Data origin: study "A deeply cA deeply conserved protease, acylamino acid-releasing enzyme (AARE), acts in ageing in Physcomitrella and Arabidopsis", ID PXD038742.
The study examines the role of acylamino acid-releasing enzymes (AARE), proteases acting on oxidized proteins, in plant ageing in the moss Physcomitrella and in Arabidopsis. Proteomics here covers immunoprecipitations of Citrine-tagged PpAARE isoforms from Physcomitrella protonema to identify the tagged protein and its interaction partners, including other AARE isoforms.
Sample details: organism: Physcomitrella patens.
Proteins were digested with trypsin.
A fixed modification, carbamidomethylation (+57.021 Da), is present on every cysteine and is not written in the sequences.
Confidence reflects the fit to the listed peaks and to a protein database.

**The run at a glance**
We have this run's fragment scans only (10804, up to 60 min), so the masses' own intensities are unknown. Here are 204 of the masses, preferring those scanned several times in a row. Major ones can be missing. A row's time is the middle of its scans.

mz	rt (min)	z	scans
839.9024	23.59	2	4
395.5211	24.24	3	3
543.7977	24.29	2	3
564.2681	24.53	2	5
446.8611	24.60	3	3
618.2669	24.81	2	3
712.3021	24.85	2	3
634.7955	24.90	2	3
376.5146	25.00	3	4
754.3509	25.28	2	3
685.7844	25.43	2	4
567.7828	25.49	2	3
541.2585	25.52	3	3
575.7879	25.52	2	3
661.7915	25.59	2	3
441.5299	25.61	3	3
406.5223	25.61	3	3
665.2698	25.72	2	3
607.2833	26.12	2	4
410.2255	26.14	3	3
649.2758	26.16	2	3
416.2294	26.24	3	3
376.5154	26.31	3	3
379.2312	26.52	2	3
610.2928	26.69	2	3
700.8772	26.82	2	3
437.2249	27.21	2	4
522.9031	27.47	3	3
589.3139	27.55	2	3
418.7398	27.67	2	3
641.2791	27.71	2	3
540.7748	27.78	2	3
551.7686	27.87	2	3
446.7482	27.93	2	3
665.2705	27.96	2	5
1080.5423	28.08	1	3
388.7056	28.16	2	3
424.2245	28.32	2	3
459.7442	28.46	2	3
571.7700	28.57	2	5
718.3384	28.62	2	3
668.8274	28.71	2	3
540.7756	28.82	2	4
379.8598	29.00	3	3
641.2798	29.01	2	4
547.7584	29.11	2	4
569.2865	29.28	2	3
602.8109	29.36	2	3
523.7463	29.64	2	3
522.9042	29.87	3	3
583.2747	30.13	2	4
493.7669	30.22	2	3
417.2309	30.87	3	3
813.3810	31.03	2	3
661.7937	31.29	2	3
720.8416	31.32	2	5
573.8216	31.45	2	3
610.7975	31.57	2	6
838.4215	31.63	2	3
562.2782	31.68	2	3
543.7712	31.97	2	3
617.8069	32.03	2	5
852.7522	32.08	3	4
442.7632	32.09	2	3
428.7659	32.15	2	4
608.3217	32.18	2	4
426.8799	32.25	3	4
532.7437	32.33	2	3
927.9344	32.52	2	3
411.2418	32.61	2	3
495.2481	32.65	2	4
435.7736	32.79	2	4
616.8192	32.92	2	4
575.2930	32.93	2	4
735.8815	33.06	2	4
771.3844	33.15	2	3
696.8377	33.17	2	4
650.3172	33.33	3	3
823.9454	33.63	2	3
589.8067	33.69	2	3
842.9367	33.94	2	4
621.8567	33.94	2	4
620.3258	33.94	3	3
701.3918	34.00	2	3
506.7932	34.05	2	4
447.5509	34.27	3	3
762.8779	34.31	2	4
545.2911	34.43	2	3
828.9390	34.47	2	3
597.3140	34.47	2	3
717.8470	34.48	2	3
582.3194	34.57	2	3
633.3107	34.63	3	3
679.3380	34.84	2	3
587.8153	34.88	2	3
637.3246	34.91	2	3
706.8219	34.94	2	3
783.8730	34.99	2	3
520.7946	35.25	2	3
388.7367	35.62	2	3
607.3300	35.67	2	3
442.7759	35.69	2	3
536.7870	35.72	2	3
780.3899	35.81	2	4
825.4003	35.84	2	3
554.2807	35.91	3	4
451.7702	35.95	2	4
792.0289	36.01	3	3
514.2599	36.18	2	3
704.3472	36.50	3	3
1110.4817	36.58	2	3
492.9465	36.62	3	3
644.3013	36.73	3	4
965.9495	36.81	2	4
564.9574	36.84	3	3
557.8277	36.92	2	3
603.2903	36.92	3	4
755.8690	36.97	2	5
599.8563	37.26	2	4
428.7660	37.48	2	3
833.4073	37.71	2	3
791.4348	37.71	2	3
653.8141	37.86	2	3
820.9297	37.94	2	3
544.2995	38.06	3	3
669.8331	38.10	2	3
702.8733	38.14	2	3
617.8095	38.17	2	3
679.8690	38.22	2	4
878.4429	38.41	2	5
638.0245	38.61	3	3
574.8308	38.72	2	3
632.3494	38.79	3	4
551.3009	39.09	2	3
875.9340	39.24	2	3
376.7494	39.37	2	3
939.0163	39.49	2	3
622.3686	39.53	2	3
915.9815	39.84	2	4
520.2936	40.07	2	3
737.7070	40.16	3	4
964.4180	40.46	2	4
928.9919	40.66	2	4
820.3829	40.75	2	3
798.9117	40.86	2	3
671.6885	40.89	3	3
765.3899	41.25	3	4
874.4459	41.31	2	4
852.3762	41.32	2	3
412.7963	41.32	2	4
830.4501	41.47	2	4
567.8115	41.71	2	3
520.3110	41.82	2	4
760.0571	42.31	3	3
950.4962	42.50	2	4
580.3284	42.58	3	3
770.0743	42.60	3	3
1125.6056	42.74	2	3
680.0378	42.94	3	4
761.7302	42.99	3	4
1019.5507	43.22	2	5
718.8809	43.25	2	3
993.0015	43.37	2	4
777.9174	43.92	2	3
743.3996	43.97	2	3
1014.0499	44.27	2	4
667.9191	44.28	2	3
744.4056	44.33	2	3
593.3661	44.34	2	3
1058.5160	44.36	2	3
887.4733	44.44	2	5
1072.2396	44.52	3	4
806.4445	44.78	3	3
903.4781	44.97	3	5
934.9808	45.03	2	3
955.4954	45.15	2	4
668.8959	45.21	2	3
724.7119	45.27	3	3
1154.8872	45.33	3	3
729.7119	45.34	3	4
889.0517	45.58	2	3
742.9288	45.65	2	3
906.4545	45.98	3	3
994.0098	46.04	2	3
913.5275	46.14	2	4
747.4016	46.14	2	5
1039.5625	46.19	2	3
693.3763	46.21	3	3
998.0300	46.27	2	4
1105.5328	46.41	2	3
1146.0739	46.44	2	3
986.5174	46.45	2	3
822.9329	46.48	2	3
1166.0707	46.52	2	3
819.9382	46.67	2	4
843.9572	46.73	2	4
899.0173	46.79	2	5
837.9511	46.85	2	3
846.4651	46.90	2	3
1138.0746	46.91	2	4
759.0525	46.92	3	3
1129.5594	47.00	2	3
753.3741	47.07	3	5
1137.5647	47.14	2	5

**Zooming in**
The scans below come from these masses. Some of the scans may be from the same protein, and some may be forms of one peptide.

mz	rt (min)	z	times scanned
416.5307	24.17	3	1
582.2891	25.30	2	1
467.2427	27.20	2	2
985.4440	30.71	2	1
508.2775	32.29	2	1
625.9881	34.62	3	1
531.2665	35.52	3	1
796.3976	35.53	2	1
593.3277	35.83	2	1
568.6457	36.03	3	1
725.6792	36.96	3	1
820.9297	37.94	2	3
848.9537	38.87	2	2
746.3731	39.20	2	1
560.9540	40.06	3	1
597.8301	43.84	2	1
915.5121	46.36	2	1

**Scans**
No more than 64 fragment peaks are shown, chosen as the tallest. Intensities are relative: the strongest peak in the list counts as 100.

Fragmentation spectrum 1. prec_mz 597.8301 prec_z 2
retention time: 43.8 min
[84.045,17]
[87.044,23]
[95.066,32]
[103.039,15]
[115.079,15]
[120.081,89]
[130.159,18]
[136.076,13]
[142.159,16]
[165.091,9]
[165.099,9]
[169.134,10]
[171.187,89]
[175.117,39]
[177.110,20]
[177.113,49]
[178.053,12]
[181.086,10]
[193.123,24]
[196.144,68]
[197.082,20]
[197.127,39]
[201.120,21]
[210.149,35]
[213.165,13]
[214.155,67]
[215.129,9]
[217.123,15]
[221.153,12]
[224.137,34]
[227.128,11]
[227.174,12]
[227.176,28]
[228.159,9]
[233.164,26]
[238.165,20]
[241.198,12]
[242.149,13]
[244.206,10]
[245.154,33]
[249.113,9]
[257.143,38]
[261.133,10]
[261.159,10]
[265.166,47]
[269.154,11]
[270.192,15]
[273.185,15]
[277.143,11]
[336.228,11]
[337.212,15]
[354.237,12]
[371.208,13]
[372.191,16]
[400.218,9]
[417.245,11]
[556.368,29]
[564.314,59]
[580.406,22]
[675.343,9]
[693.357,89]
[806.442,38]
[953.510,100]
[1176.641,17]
Marked peaks: 175.117 (y1+), 417.245 (y3+), 564.314 (y4+), 693.357 (y5+), 806.442 (y6+), 953.510 (y7+), 242.149 (b2+), 400.218 (y3-NH3+), 675.343 (y5-H2O+), 224.137 (b2-H2O+), 371.208 (b3-H2O+), 372.191 (b3-NH3+), 214.155 (a2+), 84.045 (Imm-E-H2O), 120.081 (Imm-F)
Top hit: QIFIEFLER
Chance of being right: 99%
Protein: magnesium-protoporphyrin IX monomethyl ester (oxidative) cyclase (LOC112288601, A0A2K1JTW3, Physcomitrium patens)

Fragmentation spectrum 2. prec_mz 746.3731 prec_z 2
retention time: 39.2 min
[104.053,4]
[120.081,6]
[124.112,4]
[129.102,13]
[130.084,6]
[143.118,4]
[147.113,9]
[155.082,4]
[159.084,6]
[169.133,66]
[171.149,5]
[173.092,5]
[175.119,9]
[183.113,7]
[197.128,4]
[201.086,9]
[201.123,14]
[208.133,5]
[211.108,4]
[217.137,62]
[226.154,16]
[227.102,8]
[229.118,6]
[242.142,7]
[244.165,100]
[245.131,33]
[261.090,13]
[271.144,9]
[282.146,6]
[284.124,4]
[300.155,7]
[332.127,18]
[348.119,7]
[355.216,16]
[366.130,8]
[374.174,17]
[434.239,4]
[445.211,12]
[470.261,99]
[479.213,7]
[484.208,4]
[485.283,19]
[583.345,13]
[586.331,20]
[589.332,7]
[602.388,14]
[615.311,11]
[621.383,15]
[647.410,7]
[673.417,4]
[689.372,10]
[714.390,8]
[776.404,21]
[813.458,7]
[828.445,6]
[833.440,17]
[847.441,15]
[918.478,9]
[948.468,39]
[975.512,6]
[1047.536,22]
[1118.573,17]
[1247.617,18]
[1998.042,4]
Marked peaks: 147.113 (y1+), 244.165 (y2+), 470.261 (y4+), 583.345 (y5+), 833.440 (y7+), 948.468 (y8+), 1047.536 (y9+), 1118.573 (y10+), 1247.617 (y11+), 245.131 (b2+), 374.174 (b3+), 445.211 (b4+), 129.102 (y1-H2O+), 130.084 (y1-NH3+), 226.154 (y2-H2O+), 615.311 (y11-H2O++), 217.137 (a2+), 173.092 (int EA-CO), 201.086 (int EA), 227.102 (int PE), 261.090 (int ME), 282.146 (int EAV-H2O), 300.155 (int EAV), 332.127 (int MEA), 348.119 (int DSY-H2O), 366.130 (int DSY), 479.213 (int DSYI), 104.053 (Imm-M)
Top hit: LMEAVDSYIPEPK
Chance of being right: 99%
Protein: Elongation factor Tu (LOC112272962, A0A2K1IVK9, Physcomitrium patens)

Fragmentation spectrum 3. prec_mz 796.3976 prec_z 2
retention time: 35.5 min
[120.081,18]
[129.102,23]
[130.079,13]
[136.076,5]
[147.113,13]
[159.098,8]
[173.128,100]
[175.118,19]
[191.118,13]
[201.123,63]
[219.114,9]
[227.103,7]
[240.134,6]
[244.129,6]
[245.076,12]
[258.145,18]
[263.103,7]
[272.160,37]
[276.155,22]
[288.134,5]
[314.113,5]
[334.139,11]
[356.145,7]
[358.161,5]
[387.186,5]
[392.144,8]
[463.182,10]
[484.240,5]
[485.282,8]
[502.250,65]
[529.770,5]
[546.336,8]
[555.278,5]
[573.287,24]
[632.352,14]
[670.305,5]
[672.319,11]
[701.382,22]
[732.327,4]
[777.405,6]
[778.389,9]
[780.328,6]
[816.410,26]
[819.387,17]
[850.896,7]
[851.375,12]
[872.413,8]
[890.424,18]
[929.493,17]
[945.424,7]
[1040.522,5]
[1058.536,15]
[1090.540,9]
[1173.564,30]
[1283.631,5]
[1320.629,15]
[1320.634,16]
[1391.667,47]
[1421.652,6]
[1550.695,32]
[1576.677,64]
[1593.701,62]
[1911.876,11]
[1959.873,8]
Marked peaks: 147.113 (y1+), 276.155 (y2+), 502.250 (y4+), 573.287 (y5+), 701.382 (y6+), 816.410 (y7+), 929.493 (y8+), 1058.536 (y9+), 529.770 (y9++), 1173.564 (y10+), 1320.634 (y11+), 1391.667 (y12+), 201.123 (b2+), 272.160 (b3+), 1090.540 (b10+), 129.102 (y1-H2O+), 258.145 (y2-H2O+), 387.186 (y3-H2O+), 484.240 (y4-H2O+), 555.278 (y5-H2O+), 1040.522 (y9-H2O+), 173.128 (a2+), 191.118 (int AF-CO), 219.114 (int AF), 227.103 (int PE), 244.129 (int DK), 245.076 (int DE), 263.103 (int FD), 334.139 (int AFD), 356.145 (int PEE), 358.161 (int DEI), 392.144 (int FDE), 463.182 (int AFDE), 120.081 (Imm-F)
Top hit: SIAFDEIDKAPEEK
Chance of being right: 99%
Protein: Elongation factor Tu (LOC112272962, A0A2K1IVK9, Physcomitrium patens)

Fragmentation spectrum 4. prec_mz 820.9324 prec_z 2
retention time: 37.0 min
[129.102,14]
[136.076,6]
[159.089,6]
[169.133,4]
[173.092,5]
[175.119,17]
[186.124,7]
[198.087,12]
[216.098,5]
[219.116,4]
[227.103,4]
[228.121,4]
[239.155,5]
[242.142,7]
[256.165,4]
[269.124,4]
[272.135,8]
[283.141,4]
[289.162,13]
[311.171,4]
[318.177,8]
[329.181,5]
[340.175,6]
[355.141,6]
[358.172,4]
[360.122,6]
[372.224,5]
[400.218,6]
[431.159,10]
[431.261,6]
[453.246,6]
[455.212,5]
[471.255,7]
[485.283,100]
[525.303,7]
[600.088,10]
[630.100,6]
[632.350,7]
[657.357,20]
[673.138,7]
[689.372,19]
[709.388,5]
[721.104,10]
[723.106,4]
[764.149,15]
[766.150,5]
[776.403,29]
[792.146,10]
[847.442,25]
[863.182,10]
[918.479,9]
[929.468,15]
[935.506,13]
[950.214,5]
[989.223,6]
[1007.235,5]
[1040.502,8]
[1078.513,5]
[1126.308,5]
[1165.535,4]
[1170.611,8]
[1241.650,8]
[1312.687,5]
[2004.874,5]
Marked peaks: 318.177 (y3+), 431.261 (y4+), 657.357 (y6+), 929.468 (y9+), 1170.611 (y11+), 1241.650 (y12+), 1312.687 (y13+), 216.098 (b3+), 329.181 (b4+), 400.218 (b5+), 471.255 (b6+), 1040.502 (y10-NH3+), 198.087 (b3-H2O+), 311.171 (b4-H2O+), 453.246 (b6-H2O+), 372.224 (a5+), 256.165 (int ALA), 525.303 (int PELGK)
Top hit: GSALAALQGTNPELGKN
Chance of being right: 99%
Protein: Elongation factor Tu (LOC112272962, A0A2K1IVK9, Physcomitrium patens)

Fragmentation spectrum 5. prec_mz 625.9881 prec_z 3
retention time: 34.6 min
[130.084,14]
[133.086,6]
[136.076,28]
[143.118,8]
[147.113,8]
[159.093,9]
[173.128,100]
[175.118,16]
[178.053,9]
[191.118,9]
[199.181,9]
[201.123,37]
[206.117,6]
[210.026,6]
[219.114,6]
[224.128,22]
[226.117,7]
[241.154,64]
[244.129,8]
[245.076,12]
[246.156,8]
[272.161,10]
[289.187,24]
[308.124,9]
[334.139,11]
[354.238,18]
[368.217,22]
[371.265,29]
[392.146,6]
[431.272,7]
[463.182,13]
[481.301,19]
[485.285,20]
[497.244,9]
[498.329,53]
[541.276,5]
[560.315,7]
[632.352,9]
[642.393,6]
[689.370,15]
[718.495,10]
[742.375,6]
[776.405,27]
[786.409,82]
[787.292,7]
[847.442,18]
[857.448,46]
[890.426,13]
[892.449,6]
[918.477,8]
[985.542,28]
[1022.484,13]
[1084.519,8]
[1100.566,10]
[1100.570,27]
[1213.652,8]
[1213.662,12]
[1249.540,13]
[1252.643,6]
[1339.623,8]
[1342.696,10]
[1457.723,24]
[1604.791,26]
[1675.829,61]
Against scan 3, this peptide measures about 284.16 Da heavier. Shared peaks include that scan's b2+ and b3+. Shifted by that mass: that scan's y1+ to 431.272 (y3+ here), y2+ to 560.315 (y4+ here), y4+ to 786.409 (y6+ here), y5+ to 857.448 (y7+ here), y6+ to 985.542 (y8+ here).
Marked peaks: 175.118 (y1+), 431.272 (y3+), 560.315 (y4+), 786.409 (y6+), 857.448 (y7+), 985.542 (y8+), 1100.570 (y9+), 1213.652 (y10+), 1342.696 (y11+), 1457.723 (y12+), 1604.791 (y13+), 1675.829 (y14+), 201.123 (b2+), 272.161 (b3+), 173.128 (a2+), 191.118 (int AF-CO), 219.114 (int AF), 244.129 (int DK), 245.076 (int DE), 334.139 (int AFD), 392.146 (int FDE), 463.182 (int AFDE)
Top hit: SIAFDEIDKAPEEKQR
Chance of being right: 99%
Protein: Elongation factor Tu (LOC112272962, A0A2K1IVK9, Physcomitrium patens)

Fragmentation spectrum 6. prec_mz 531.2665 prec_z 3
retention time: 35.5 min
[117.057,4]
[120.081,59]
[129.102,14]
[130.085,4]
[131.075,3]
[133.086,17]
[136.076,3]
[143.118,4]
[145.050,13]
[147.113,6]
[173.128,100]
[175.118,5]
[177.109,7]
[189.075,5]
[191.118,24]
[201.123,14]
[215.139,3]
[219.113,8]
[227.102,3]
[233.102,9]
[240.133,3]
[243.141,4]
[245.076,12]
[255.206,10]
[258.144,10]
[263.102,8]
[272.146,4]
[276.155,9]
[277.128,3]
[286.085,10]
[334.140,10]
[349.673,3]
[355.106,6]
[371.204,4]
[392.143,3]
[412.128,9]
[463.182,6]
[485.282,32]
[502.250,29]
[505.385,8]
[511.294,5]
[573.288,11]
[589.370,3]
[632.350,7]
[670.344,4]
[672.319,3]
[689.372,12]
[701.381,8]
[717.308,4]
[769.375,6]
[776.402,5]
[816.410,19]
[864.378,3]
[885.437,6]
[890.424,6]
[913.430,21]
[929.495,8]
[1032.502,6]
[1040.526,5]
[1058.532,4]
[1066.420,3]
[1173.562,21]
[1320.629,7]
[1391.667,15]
The same neutral mass as scan 3, at another charge and at about the same time. Recurring here: that scan's y5+, y6+, y7+, y8+, y9+, y10+, y11+ and y12+.
Marked peaks: 147.113 (y1+), 276.155 (y2+), 502.250 (y4+), 573.288 (y5+), 701.381 (y6+), 816.410 (y7+), 929.495 (y8+), 1058.532 (y9+), 1173.562 (y10+), 1320.629 (y11+), 1391.667 (y12+), 201.123 (b2+), 129.102 (y1-H2O+), 130.085 (y1-NH3+), 258.144 (y2-H2O+), 1040.526 (y9-H2O+), 173.128 (a2+), 191.118 (int AF-CO), 219.113 (int AF), 227.102 (int PE), 245.076 (int DE), 263.102 (int FD), 334.140 (int AFD), 392.143 (int FDE), 463.182 (int AFDE), 120.081 (Imm-F)
Top hit: SIAFDEIDKAPEEK
Chance of being right: 99%
Protein: Elongation factor Tu (LOC112272962, A0A2K1IVK9, Physcomitrium patens)

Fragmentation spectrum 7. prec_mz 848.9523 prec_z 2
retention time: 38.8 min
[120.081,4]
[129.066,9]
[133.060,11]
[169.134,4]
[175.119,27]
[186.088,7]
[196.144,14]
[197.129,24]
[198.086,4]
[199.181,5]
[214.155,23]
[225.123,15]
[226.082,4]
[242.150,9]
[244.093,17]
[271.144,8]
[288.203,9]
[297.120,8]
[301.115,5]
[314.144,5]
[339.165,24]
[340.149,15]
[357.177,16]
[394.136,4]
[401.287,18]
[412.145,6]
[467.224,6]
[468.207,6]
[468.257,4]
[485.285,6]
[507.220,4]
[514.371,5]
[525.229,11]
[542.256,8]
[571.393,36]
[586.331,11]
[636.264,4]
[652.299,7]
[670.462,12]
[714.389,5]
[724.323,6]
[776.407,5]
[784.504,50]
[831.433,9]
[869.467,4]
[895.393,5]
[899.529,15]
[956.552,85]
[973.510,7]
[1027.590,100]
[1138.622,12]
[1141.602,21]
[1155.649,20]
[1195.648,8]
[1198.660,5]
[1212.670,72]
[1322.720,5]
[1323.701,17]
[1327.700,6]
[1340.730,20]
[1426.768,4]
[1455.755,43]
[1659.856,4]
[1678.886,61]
Marked peaks: 175.119 (y1+), 288.203 (y2+), 401.287 (y3+), 514.371 (y4+), 571.393 (y5+), 670.462 (y6+), 784.504 (y7+), 899.529 (y8+), 956.552 (y9+), 1027.590 (y10+), 1155.649 (y11+), 1212.670 (y12+), 1340.730 (y13+), 1455.755 (y14+), 242.150 (b2+), 357.177 (b3+), 542.256 (b5+), 1138.622 (y11-NH3+), 1195.648 (y12-NH3+), 1322.720 (y13-H2O+), 1323.701 (y13-NH3+), 776.407 (y15-NH3++), 225.123 (b2-NH3+), 339.165 (b3-H2O+), 340.149 (b3-NH3+), 467.224 (b4-H2O+), 468.207 (b4-NH3+), 525.229 (b5-NH3+), 652.299 (b6-H2O+), 724.323 (b7-NH3+), 895.393 (b9-H2O+), 214.155 (a2+), 129.066 (int AG), 186.088 (int QG), 244.093 (int DQ), 301.115 (int DQG), 314.144 (int QGQ)
Top hit: QLDQGQAGDNVGLLIR
Chance of being right: 99%
Protein: Elongation factor Tu (LOC112272962, A0A2K1IVK9, Physcomitrium patens)

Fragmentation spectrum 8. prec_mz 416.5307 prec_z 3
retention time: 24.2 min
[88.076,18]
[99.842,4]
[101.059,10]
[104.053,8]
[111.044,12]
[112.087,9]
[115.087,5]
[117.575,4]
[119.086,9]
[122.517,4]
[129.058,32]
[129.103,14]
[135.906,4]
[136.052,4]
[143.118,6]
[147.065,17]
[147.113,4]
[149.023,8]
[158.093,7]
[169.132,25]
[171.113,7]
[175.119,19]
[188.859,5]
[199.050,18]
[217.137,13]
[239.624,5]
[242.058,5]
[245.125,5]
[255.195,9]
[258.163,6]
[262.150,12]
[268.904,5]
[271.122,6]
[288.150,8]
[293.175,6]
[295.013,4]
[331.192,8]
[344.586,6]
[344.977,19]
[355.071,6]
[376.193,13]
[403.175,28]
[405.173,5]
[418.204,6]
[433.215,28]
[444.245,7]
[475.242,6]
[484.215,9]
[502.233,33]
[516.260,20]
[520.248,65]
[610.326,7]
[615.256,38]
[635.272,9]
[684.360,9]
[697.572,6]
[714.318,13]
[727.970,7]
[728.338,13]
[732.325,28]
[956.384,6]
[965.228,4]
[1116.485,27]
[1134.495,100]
Marked peaks: 175.119 (y1+), 262.150 (y2+), 376.193 (y3+), 433.215 (y4+), 520.248 (y5+), 635.272 (y6+), 732.325 (y7+), 502.233 (y9++), 1134.495 (y10+), 516.260 (b4+), 728.338 (b6+), 158.093 (y1-NH3+), 245.125 (y2-NH3+), 714.318 (y7-H2O+), 1116.485 (y10-H2O+), 217.137 (a2+), 288.150 (int MR), 403.175 (int MRD), 484.215 (int RDPD), 104.053 (Imm-M), 112.087 (Imm-R-NH3)
Top hit: IMRDPDSGNSR
Chance of being right: 99%
Protein: Splicing factor 3B subunit 4 (LOC112290061, A0A2K1JQP1, Physcomitrium patens)

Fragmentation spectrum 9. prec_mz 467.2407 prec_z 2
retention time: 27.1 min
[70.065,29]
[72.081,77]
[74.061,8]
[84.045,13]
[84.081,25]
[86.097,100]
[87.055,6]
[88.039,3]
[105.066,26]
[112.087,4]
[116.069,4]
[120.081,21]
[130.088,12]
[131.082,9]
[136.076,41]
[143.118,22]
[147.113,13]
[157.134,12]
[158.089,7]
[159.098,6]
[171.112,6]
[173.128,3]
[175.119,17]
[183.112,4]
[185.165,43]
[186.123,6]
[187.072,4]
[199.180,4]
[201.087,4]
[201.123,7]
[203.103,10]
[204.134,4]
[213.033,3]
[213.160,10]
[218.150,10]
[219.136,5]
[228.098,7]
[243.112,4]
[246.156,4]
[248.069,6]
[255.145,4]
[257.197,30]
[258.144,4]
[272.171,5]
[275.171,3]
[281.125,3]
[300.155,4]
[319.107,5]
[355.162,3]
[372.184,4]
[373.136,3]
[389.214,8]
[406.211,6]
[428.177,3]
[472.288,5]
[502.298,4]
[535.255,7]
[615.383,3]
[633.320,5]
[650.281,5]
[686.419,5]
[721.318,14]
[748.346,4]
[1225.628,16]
Marked peaks: 147.113 (y1+), 218.150 (y2+), 406.211 (y4+), 535.255 (y5+), 650.281 (y6+), 721.318 (y7+), 213.160 (b2+), 130.088 (y1-NH3+), 201.123 (y2-NH3+), 185.165 (a2+), 187.072 (int AD), 300.155 (int LAD), 373.136 (int ADEG), 72.081 (Imm-V), 84.045 (Imm-E-H2O), 84.081 (Imm-K-NH3), 86.097 (Imm-L/I), 88.039 (Imm-D)
Top hit: VLADEGMAK
Chance of being right: 99%
Protein: Elongation factor Tu (LOC112272962, A0A2K1IVK9, Physcomitrium patens)
Likely interfering peptide: SCALINQK (2+), giving 248.069 (b2+), 275.171 (y2+), 319.107 (b3+), 389.214 (y3+), 502.298 (y4+), 615.383 (y5+), 686.419 (y6+)

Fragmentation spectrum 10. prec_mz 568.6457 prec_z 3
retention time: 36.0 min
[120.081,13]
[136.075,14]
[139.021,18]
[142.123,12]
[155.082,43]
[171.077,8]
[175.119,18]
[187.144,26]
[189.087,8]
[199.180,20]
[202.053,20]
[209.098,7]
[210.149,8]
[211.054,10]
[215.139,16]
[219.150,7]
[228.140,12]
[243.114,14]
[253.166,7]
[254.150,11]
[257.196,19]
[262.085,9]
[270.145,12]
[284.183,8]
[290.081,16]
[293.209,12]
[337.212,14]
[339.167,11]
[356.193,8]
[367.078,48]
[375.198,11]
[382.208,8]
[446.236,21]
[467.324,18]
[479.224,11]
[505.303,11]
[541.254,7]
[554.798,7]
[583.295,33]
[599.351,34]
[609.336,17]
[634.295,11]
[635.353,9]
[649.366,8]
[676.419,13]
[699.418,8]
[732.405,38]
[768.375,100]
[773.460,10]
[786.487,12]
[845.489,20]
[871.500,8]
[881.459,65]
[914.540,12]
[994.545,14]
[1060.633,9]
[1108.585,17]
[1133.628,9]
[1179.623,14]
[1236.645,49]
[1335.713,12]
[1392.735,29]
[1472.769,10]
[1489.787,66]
Marked peaks: 175.119 (y1+), 375.198 (y3+), 446.236 (y4+), 583.295 (y5+), 768.375 (y7+), 881.459 (y8+), 994.545 (y9+), 1108.585 (y10+), 554.798 (y10++), 1179.623 (y11+), 1236.645 (y12+), 1335.713 (y13+), 1392.735 (y14+), 1489.787 (y15+), 215.139 (b2+), 1472.769 (y15-NH3+), 187.144 (a2+), 155.082 (int PG), 254.150 (int PGV), 356.193 (int GANL), 382.208 (int PGVGA)
Top hit: ITPGVGANLLGQHAAER
Chance of being right: 99%
Protein: Splicing factor 3B subunit 4 (LOC112290061, A0A2K1JQP1, Physcomitrium patens)

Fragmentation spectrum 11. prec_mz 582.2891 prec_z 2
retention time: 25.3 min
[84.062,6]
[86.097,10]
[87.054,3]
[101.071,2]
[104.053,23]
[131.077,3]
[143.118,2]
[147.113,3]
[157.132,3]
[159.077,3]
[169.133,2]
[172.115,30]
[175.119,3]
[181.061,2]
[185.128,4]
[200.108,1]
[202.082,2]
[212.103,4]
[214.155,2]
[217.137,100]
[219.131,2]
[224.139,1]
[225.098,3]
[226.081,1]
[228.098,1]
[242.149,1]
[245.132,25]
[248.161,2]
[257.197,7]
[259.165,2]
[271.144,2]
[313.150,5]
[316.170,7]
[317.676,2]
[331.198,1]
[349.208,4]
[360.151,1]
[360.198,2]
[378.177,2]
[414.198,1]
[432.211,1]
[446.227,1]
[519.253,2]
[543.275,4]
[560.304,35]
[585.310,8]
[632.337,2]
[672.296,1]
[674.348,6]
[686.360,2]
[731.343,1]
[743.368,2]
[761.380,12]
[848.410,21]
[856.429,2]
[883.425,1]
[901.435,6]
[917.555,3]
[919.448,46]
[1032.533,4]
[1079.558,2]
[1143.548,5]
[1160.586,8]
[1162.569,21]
Marked peaks: 147.113 (y1+), 248.161 (y2+), 349.208 (y3+), 560.304 (y5+), 674.348 (y6+), 761.380 (y7+), 848.410 (y8+), 919.448 (y9+), 1032.533 (y10+), 245.132 (b2+), 316.170 (b3+), 331.198 (y3-H2O+), 446.227 (y4-NH3+), 543.275 (y5-NH3+), 743.368 (y7-H2O+), 901.435 (y9-H2O+), 217.137 (a2+), 157.132 (int LA-CO), 159.077 (int AS), 185.128 (int LA), 202.082 (int SN), 212.103 (int NP), 313.150 (int PNT), 360.151 (int ASSN), 414.198 (int PNTT), 86.097 (Imm-L/I), 87.054 (Imm-N), 104.053 (Imm-M)
Top hit: MLASSNPNTTK
Chance of being right: 99%
Protein: Splicing factor 3B subunit 4 (LOC112290061, A0A2K1JQP1, Physcomitrium patens)

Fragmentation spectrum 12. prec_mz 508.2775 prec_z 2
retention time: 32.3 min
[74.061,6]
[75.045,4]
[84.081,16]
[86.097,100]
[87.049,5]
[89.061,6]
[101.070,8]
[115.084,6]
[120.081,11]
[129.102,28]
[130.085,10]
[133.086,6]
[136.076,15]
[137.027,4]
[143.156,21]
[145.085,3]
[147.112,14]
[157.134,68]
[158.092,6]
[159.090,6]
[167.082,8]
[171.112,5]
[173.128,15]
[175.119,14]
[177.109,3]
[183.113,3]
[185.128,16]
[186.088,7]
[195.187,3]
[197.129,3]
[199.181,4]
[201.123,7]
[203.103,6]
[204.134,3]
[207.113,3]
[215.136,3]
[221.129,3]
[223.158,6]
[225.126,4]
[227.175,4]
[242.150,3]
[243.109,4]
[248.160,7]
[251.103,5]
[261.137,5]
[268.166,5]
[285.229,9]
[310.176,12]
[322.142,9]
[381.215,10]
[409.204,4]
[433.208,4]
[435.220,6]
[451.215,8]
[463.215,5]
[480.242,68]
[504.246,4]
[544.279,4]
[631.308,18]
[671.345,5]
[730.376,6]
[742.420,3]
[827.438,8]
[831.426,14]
Marked peaks: 147.112 (y1+), 310.176 (y2+), 381.215 (y3+), 544.279 (y4+), 631.308 (y5+), 730.376 (y6+), 831.426 (y7+), 185.128 (b2+), 129.102 (y1-H2O+), 130.085 (y1-NH3+), 268.166 (b3-H2O+), 157.134 (a2+), 173.128 (int TV-CO), 183.113 (int TV-H2O), 201.123 (int TV), 251.103 (int SY), 322.142 (int SYA), 74.061 (Imm-T), 84.081 (Imm-K-NH3), 86.097 (Imm-L/I), 136.076 (Imm-Y)
Top hit: AITVSYAYK
Chance of being right: 99%
Protein: Splicing factor 3B subunit 4 (LOC112290061, A0A2K1JQP1, Physcomitrium patens)

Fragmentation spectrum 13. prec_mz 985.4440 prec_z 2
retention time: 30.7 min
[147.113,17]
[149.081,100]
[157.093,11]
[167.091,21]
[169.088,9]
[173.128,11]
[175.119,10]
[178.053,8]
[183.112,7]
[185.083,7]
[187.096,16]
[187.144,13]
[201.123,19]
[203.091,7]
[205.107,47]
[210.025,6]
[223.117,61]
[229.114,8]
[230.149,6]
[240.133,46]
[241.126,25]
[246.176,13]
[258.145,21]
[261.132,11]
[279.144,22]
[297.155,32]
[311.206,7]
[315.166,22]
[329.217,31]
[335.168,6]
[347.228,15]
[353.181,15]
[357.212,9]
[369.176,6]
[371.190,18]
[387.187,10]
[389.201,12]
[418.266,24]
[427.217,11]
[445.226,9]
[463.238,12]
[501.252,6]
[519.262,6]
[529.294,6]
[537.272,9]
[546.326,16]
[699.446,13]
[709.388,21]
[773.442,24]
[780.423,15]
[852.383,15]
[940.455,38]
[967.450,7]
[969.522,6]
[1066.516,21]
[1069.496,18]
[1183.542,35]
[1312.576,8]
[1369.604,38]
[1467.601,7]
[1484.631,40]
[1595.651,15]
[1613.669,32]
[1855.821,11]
Marked peaks: 147.113 (y1+), 347.228 (y3+), 418.266 (y4+), 546.326 (y5+), 709.388 (y6+), 780.423 (y7+), 940.455 (y8+), 1069.496 (y9+), 1183.542 (y10+), 1312.576 (y11+), 1369.604 (y12+), 1484.631 (y13+), 1613.669 (y14+), 201.123 (b2+), 258.145 (b3+), 357.212 (b4+), 329.217 (y3-H2O+), 529.294 (y5-NH3+), 1467.601 (y13-NH3+), 1595.651 (y14-H2O+), 183.112 (b2-H2O+), 240.133 (b3-H2O+), 173.128 (a2+), 230.149 (a3+), 387.187 (int TGVE)
Top hit: VTGVEDGENECAYQATVK
Chance of being right: 99%
Protein: Uncharacterized protein (LOC112295324, A0A7I4BGU7, Physcomitrium patens)

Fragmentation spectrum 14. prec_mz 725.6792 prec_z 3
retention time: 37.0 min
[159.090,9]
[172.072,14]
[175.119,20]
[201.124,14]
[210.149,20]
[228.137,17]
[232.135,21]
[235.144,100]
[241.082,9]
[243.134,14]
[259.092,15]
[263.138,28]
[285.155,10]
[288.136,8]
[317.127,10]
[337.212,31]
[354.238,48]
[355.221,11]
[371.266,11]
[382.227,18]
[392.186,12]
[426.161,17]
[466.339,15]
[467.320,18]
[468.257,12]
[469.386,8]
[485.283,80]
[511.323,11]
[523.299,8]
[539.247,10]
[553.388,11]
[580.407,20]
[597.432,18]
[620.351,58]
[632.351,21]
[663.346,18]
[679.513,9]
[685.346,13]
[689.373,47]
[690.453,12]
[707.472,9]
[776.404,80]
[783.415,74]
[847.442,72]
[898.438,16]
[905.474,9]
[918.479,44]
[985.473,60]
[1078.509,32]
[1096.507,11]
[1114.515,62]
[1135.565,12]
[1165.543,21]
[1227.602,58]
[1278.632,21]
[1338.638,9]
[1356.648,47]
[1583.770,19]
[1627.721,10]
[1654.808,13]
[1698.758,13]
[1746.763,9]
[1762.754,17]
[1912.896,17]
Marked peaks: 175.119 (y1+), 523.299 (y4+), 620.351 (y5+), 783.415 (y6+), 898.438 (y7+), 985.473 (y8+), 1114.515 (y9+), 1227.602 (y10+), 1356.648 (y11+), 1583.770 (y14+), 1654.808 (y15+), 1912.896 (y17+), 263.138 (b2+), 392.186 (b3+), 1096.507 (y9-H2O+), 1338.638 (y11-H2O+), 235.144 (a2+)
Top hit: YVEEAGGLELESDYPYKGR
Chance of being right: 99%
Protein: Uncharacterized protein (LOC112280288, A9TTL3, Physcomitrium patens)

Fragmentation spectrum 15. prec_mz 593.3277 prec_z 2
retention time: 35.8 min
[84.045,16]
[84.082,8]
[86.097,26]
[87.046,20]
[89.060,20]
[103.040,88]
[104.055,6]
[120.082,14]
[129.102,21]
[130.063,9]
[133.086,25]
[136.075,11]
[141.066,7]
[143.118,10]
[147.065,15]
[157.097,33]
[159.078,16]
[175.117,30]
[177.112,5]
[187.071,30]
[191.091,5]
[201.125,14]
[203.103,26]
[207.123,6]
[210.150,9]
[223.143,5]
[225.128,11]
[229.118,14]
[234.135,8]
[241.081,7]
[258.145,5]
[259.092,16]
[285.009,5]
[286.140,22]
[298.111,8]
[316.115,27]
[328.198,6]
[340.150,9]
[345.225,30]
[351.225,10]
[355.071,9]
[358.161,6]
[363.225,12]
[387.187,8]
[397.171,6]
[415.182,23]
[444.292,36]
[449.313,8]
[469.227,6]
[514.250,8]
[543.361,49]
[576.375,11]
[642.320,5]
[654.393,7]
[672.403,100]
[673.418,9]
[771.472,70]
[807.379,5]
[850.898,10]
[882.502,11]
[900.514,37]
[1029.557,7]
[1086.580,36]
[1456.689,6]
Marked peaks: 175.117 (y1+), 345.225 (y3+), 444.292 (y4+), 543.361 (y5+), 672.403 (y6+), 771.472 (y7+), 900.514 (y8+), 1029.557 (y9+), 1086.580 (y10+), 157.097 (b2+), 286.140 (b3+), 415.182 (b4+), 514.250 (b5+), 328.198 (y3-NH3+), 654.393 (y6-H2O+), 882.502 (y8-H2O+), 397.171 (b4-H2O+), 129.102 (a2+), 258.145 (a3+), 387.187 (a4+), 159.078 (int GE-CO), 187.071 (int GE), 201.125 (int EV-CO), 229.118 (int EV), 241.081 (int EE-H2O), 259.092 (int EE), 316.115 (int GEE), 340.150 (int EEV-H2O), 358.161 (int EEV), 84.045 (Imm-E-H2O), 86.097 (Imm-L/I)
Top hit: VGEEVEVVGLR
Chance of being right: 99%
Protein: Elongation factor Tu (LOC112272962, A0A2K1IVK9, Physcomitrium patens)

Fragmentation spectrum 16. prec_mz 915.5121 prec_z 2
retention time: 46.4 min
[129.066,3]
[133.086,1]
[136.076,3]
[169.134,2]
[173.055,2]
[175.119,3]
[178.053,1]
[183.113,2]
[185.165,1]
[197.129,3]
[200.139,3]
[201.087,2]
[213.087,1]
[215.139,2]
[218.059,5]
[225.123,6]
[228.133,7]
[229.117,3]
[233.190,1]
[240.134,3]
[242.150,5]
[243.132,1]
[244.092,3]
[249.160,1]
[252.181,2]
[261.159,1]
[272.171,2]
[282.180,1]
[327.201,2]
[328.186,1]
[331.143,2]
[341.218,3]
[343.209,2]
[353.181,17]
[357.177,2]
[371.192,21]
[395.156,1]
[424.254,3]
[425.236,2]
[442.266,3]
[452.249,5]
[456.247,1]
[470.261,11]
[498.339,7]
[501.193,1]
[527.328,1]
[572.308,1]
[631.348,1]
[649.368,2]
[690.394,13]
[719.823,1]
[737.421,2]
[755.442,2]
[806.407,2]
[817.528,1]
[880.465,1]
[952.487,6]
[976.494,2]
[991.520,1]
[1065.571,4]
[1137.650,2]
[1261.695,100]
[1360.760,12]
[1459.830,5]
Marked peaks: 175.119 (y1+), 272.171 (y2+), 343.209 (y3+), 527.328 (y5+), 690.394 (y6+), 952.487 (y8+), 1065.571 (y9+), 1261.695 (y11+), 631.348 (y11++), 1360.760 (y12+), 1459.830 (y13+), 243.132 (b2+), 371.192 (b3+), 470.261 (b4+), 225.123 (b2-H2O+), 353.181 (b3-H2O+), 452.249 (b4-H2O+), 215.139 (a2+), 442.266 (a4+), 169.134 (int VP-CO), 197.129 (int VP), 200.139 (int QV-CO), 228.133 (int QV), 242.150 (int LQ), 261.159 (int LF), 282.180 (int LAP), 327.201 (int QVV), 341.218 (int LQV), 424.254 (int QVVP), 572.308 (int PVLFD), 136.076 (Imm-Y)
Top hit: ELQVVPVLFDYALAPR
Chance of being right: 99%
Protein: Impaired sucrose induction 1-like protein (isi1, Q1RPS7, Physcomitrium patens)

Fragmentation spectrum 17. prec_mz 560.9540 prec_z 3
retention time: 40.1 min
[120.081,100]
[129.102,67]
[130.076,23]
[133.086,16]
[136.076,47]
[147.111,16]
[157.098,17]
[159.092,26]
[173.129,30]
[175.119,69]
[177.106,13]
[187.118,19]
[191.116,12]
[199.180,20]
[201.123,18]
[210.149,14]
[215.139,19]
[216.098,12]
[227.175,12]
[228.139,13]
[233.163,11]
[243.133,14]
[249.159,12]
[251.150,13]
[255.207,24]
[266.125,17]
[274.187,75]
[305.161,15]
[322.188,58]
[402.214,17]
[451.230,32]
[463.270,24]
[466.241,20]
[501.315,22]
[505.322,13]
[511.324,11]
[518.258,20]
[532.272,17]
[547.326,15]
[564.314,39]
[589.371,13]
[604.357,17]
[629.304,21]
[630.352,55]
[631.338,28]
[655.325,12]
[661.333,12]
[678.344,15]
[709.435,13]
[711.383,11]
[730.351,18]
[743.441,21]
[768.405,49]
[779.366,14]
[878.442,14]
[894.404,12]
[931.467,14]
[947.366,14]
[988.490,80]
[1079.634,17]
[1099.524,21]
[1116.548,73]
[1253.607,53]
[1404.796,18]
Marked peaks: 175.119 (y1+), 322.188 (y2+), 451.230 (y3+), 564.314 (y4+), 711.383 (y5+), 768.405 (y6+), 931.467 (y7+), 466.241 (y7++), 988.490 (y8+), 1116.548 (y9+), 1253.607 (y10+), 201.123 (b2+), 305.161 (y2-NH3+), 1099.524 (b10-H2O+), 173.129 (a2+), 215.139 (int IE-CO), 216.098 (int TN), 243.133 (int IE), 251.150 (int LH), 266.125 (int HQ), 120.081 (Imm-F), 136.076 (Imm-Y)
Top hit: VTNLHQGYGFIEFR
Chance of being right: 99%
Protein: Splicing factor 3B subunit 4 (LOC112290061, A0A2K1JQP1, Physcomitrium patens)

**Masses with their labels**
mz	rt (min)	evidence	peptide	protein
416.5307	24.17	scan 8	IMRDPDSGNSR	Splicing factor 3B subunit 4 (A0A2K1JQP1)
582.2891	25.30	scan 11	MLASSNPNTTK	Splicing factor 3B subunit 4 (A0A2K1JQP1)
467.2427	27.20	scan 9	VLADEGMAK	Elongation factor Tu (A0A2K1IVK9)
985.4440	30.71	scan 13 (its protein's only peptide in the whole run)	VTGVEDGENECAYQATVK	Uncharacterized protein (A0A7I4BGU7) (rests on one peptide)
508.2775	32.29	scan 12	AITVSYAYK	Splicing factor 3B subunit 4 (A0A2K1JQP1)
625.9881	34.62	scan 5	SIAFDEIDKAPEEKQR	Elongation factor Tu (A0A2K1IVK9)
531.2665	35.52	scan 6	SIAFDEIDKAPEEK	Elongation factor Tu (A0A2K1IVK9)
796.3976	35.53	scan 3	SIAFDEIDKAPEEK	Elongation factor Tu (A0A2K1IVK9)
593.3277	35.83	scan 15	VGEEVEVVGLR	Elongation factor Tu (A0A2K1IVK9)
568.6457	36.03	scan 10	ITPGVGANLLGQHAAER	Splicing factor 3B subunit 4 (A0A2K1JQP1)
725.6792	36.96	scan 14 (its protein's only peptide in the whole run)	YVEEAGGLELESDYPYKGR	Uncharacterized protein (A9TTL3) (rests on one peptide)
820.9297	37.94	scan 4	GSALAALQGTNPELGKN	Elongation factor Tu (A0A2K1IVK9)
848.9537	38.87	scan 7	QLDQGQAGDNVGLLIR	Elongation factor Tu (A0A2K1IVK9)
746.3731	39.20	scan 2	LMEAVDSYIPEPK	Elongation factor Tu (A0A2K1IVK9)
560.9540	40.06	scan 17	VTNLHQGYGFIEFR	Splicing factor 3B subunit 4 (A0A2K1JQP1)
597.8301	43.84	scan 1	QIFIEFLER	magnesium-protoporphyrin IX monomethyl ester (oxidative) cyclase (A0A2K1JTW3)
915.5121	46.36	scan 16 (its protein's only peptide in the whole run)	ELQVVPVLFDYALAPR	isi1 (rests on one peptide)

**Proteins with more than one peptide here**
- Scans 2, 3, 4, 5, 6, 7, 9 and 15: 7 peptides of Elongation factor Tu (LOC112272962, A0A2K1IVK9, Physcomitrium patens). These scans cover residues 174-198, 312-328, 333-345, 380-390 and 408-423 of its 537 residues.
- Scans 8, 10, 11, 12 and 17: 5 peptides of Splicing factor 3B subunit 4 (LOC112290061, A0A2K1JQP1, Physcomitrium patens). These scans cover residues 82-98, 138-151, 221-231, 260-268 and 283-293 of its 534 residues.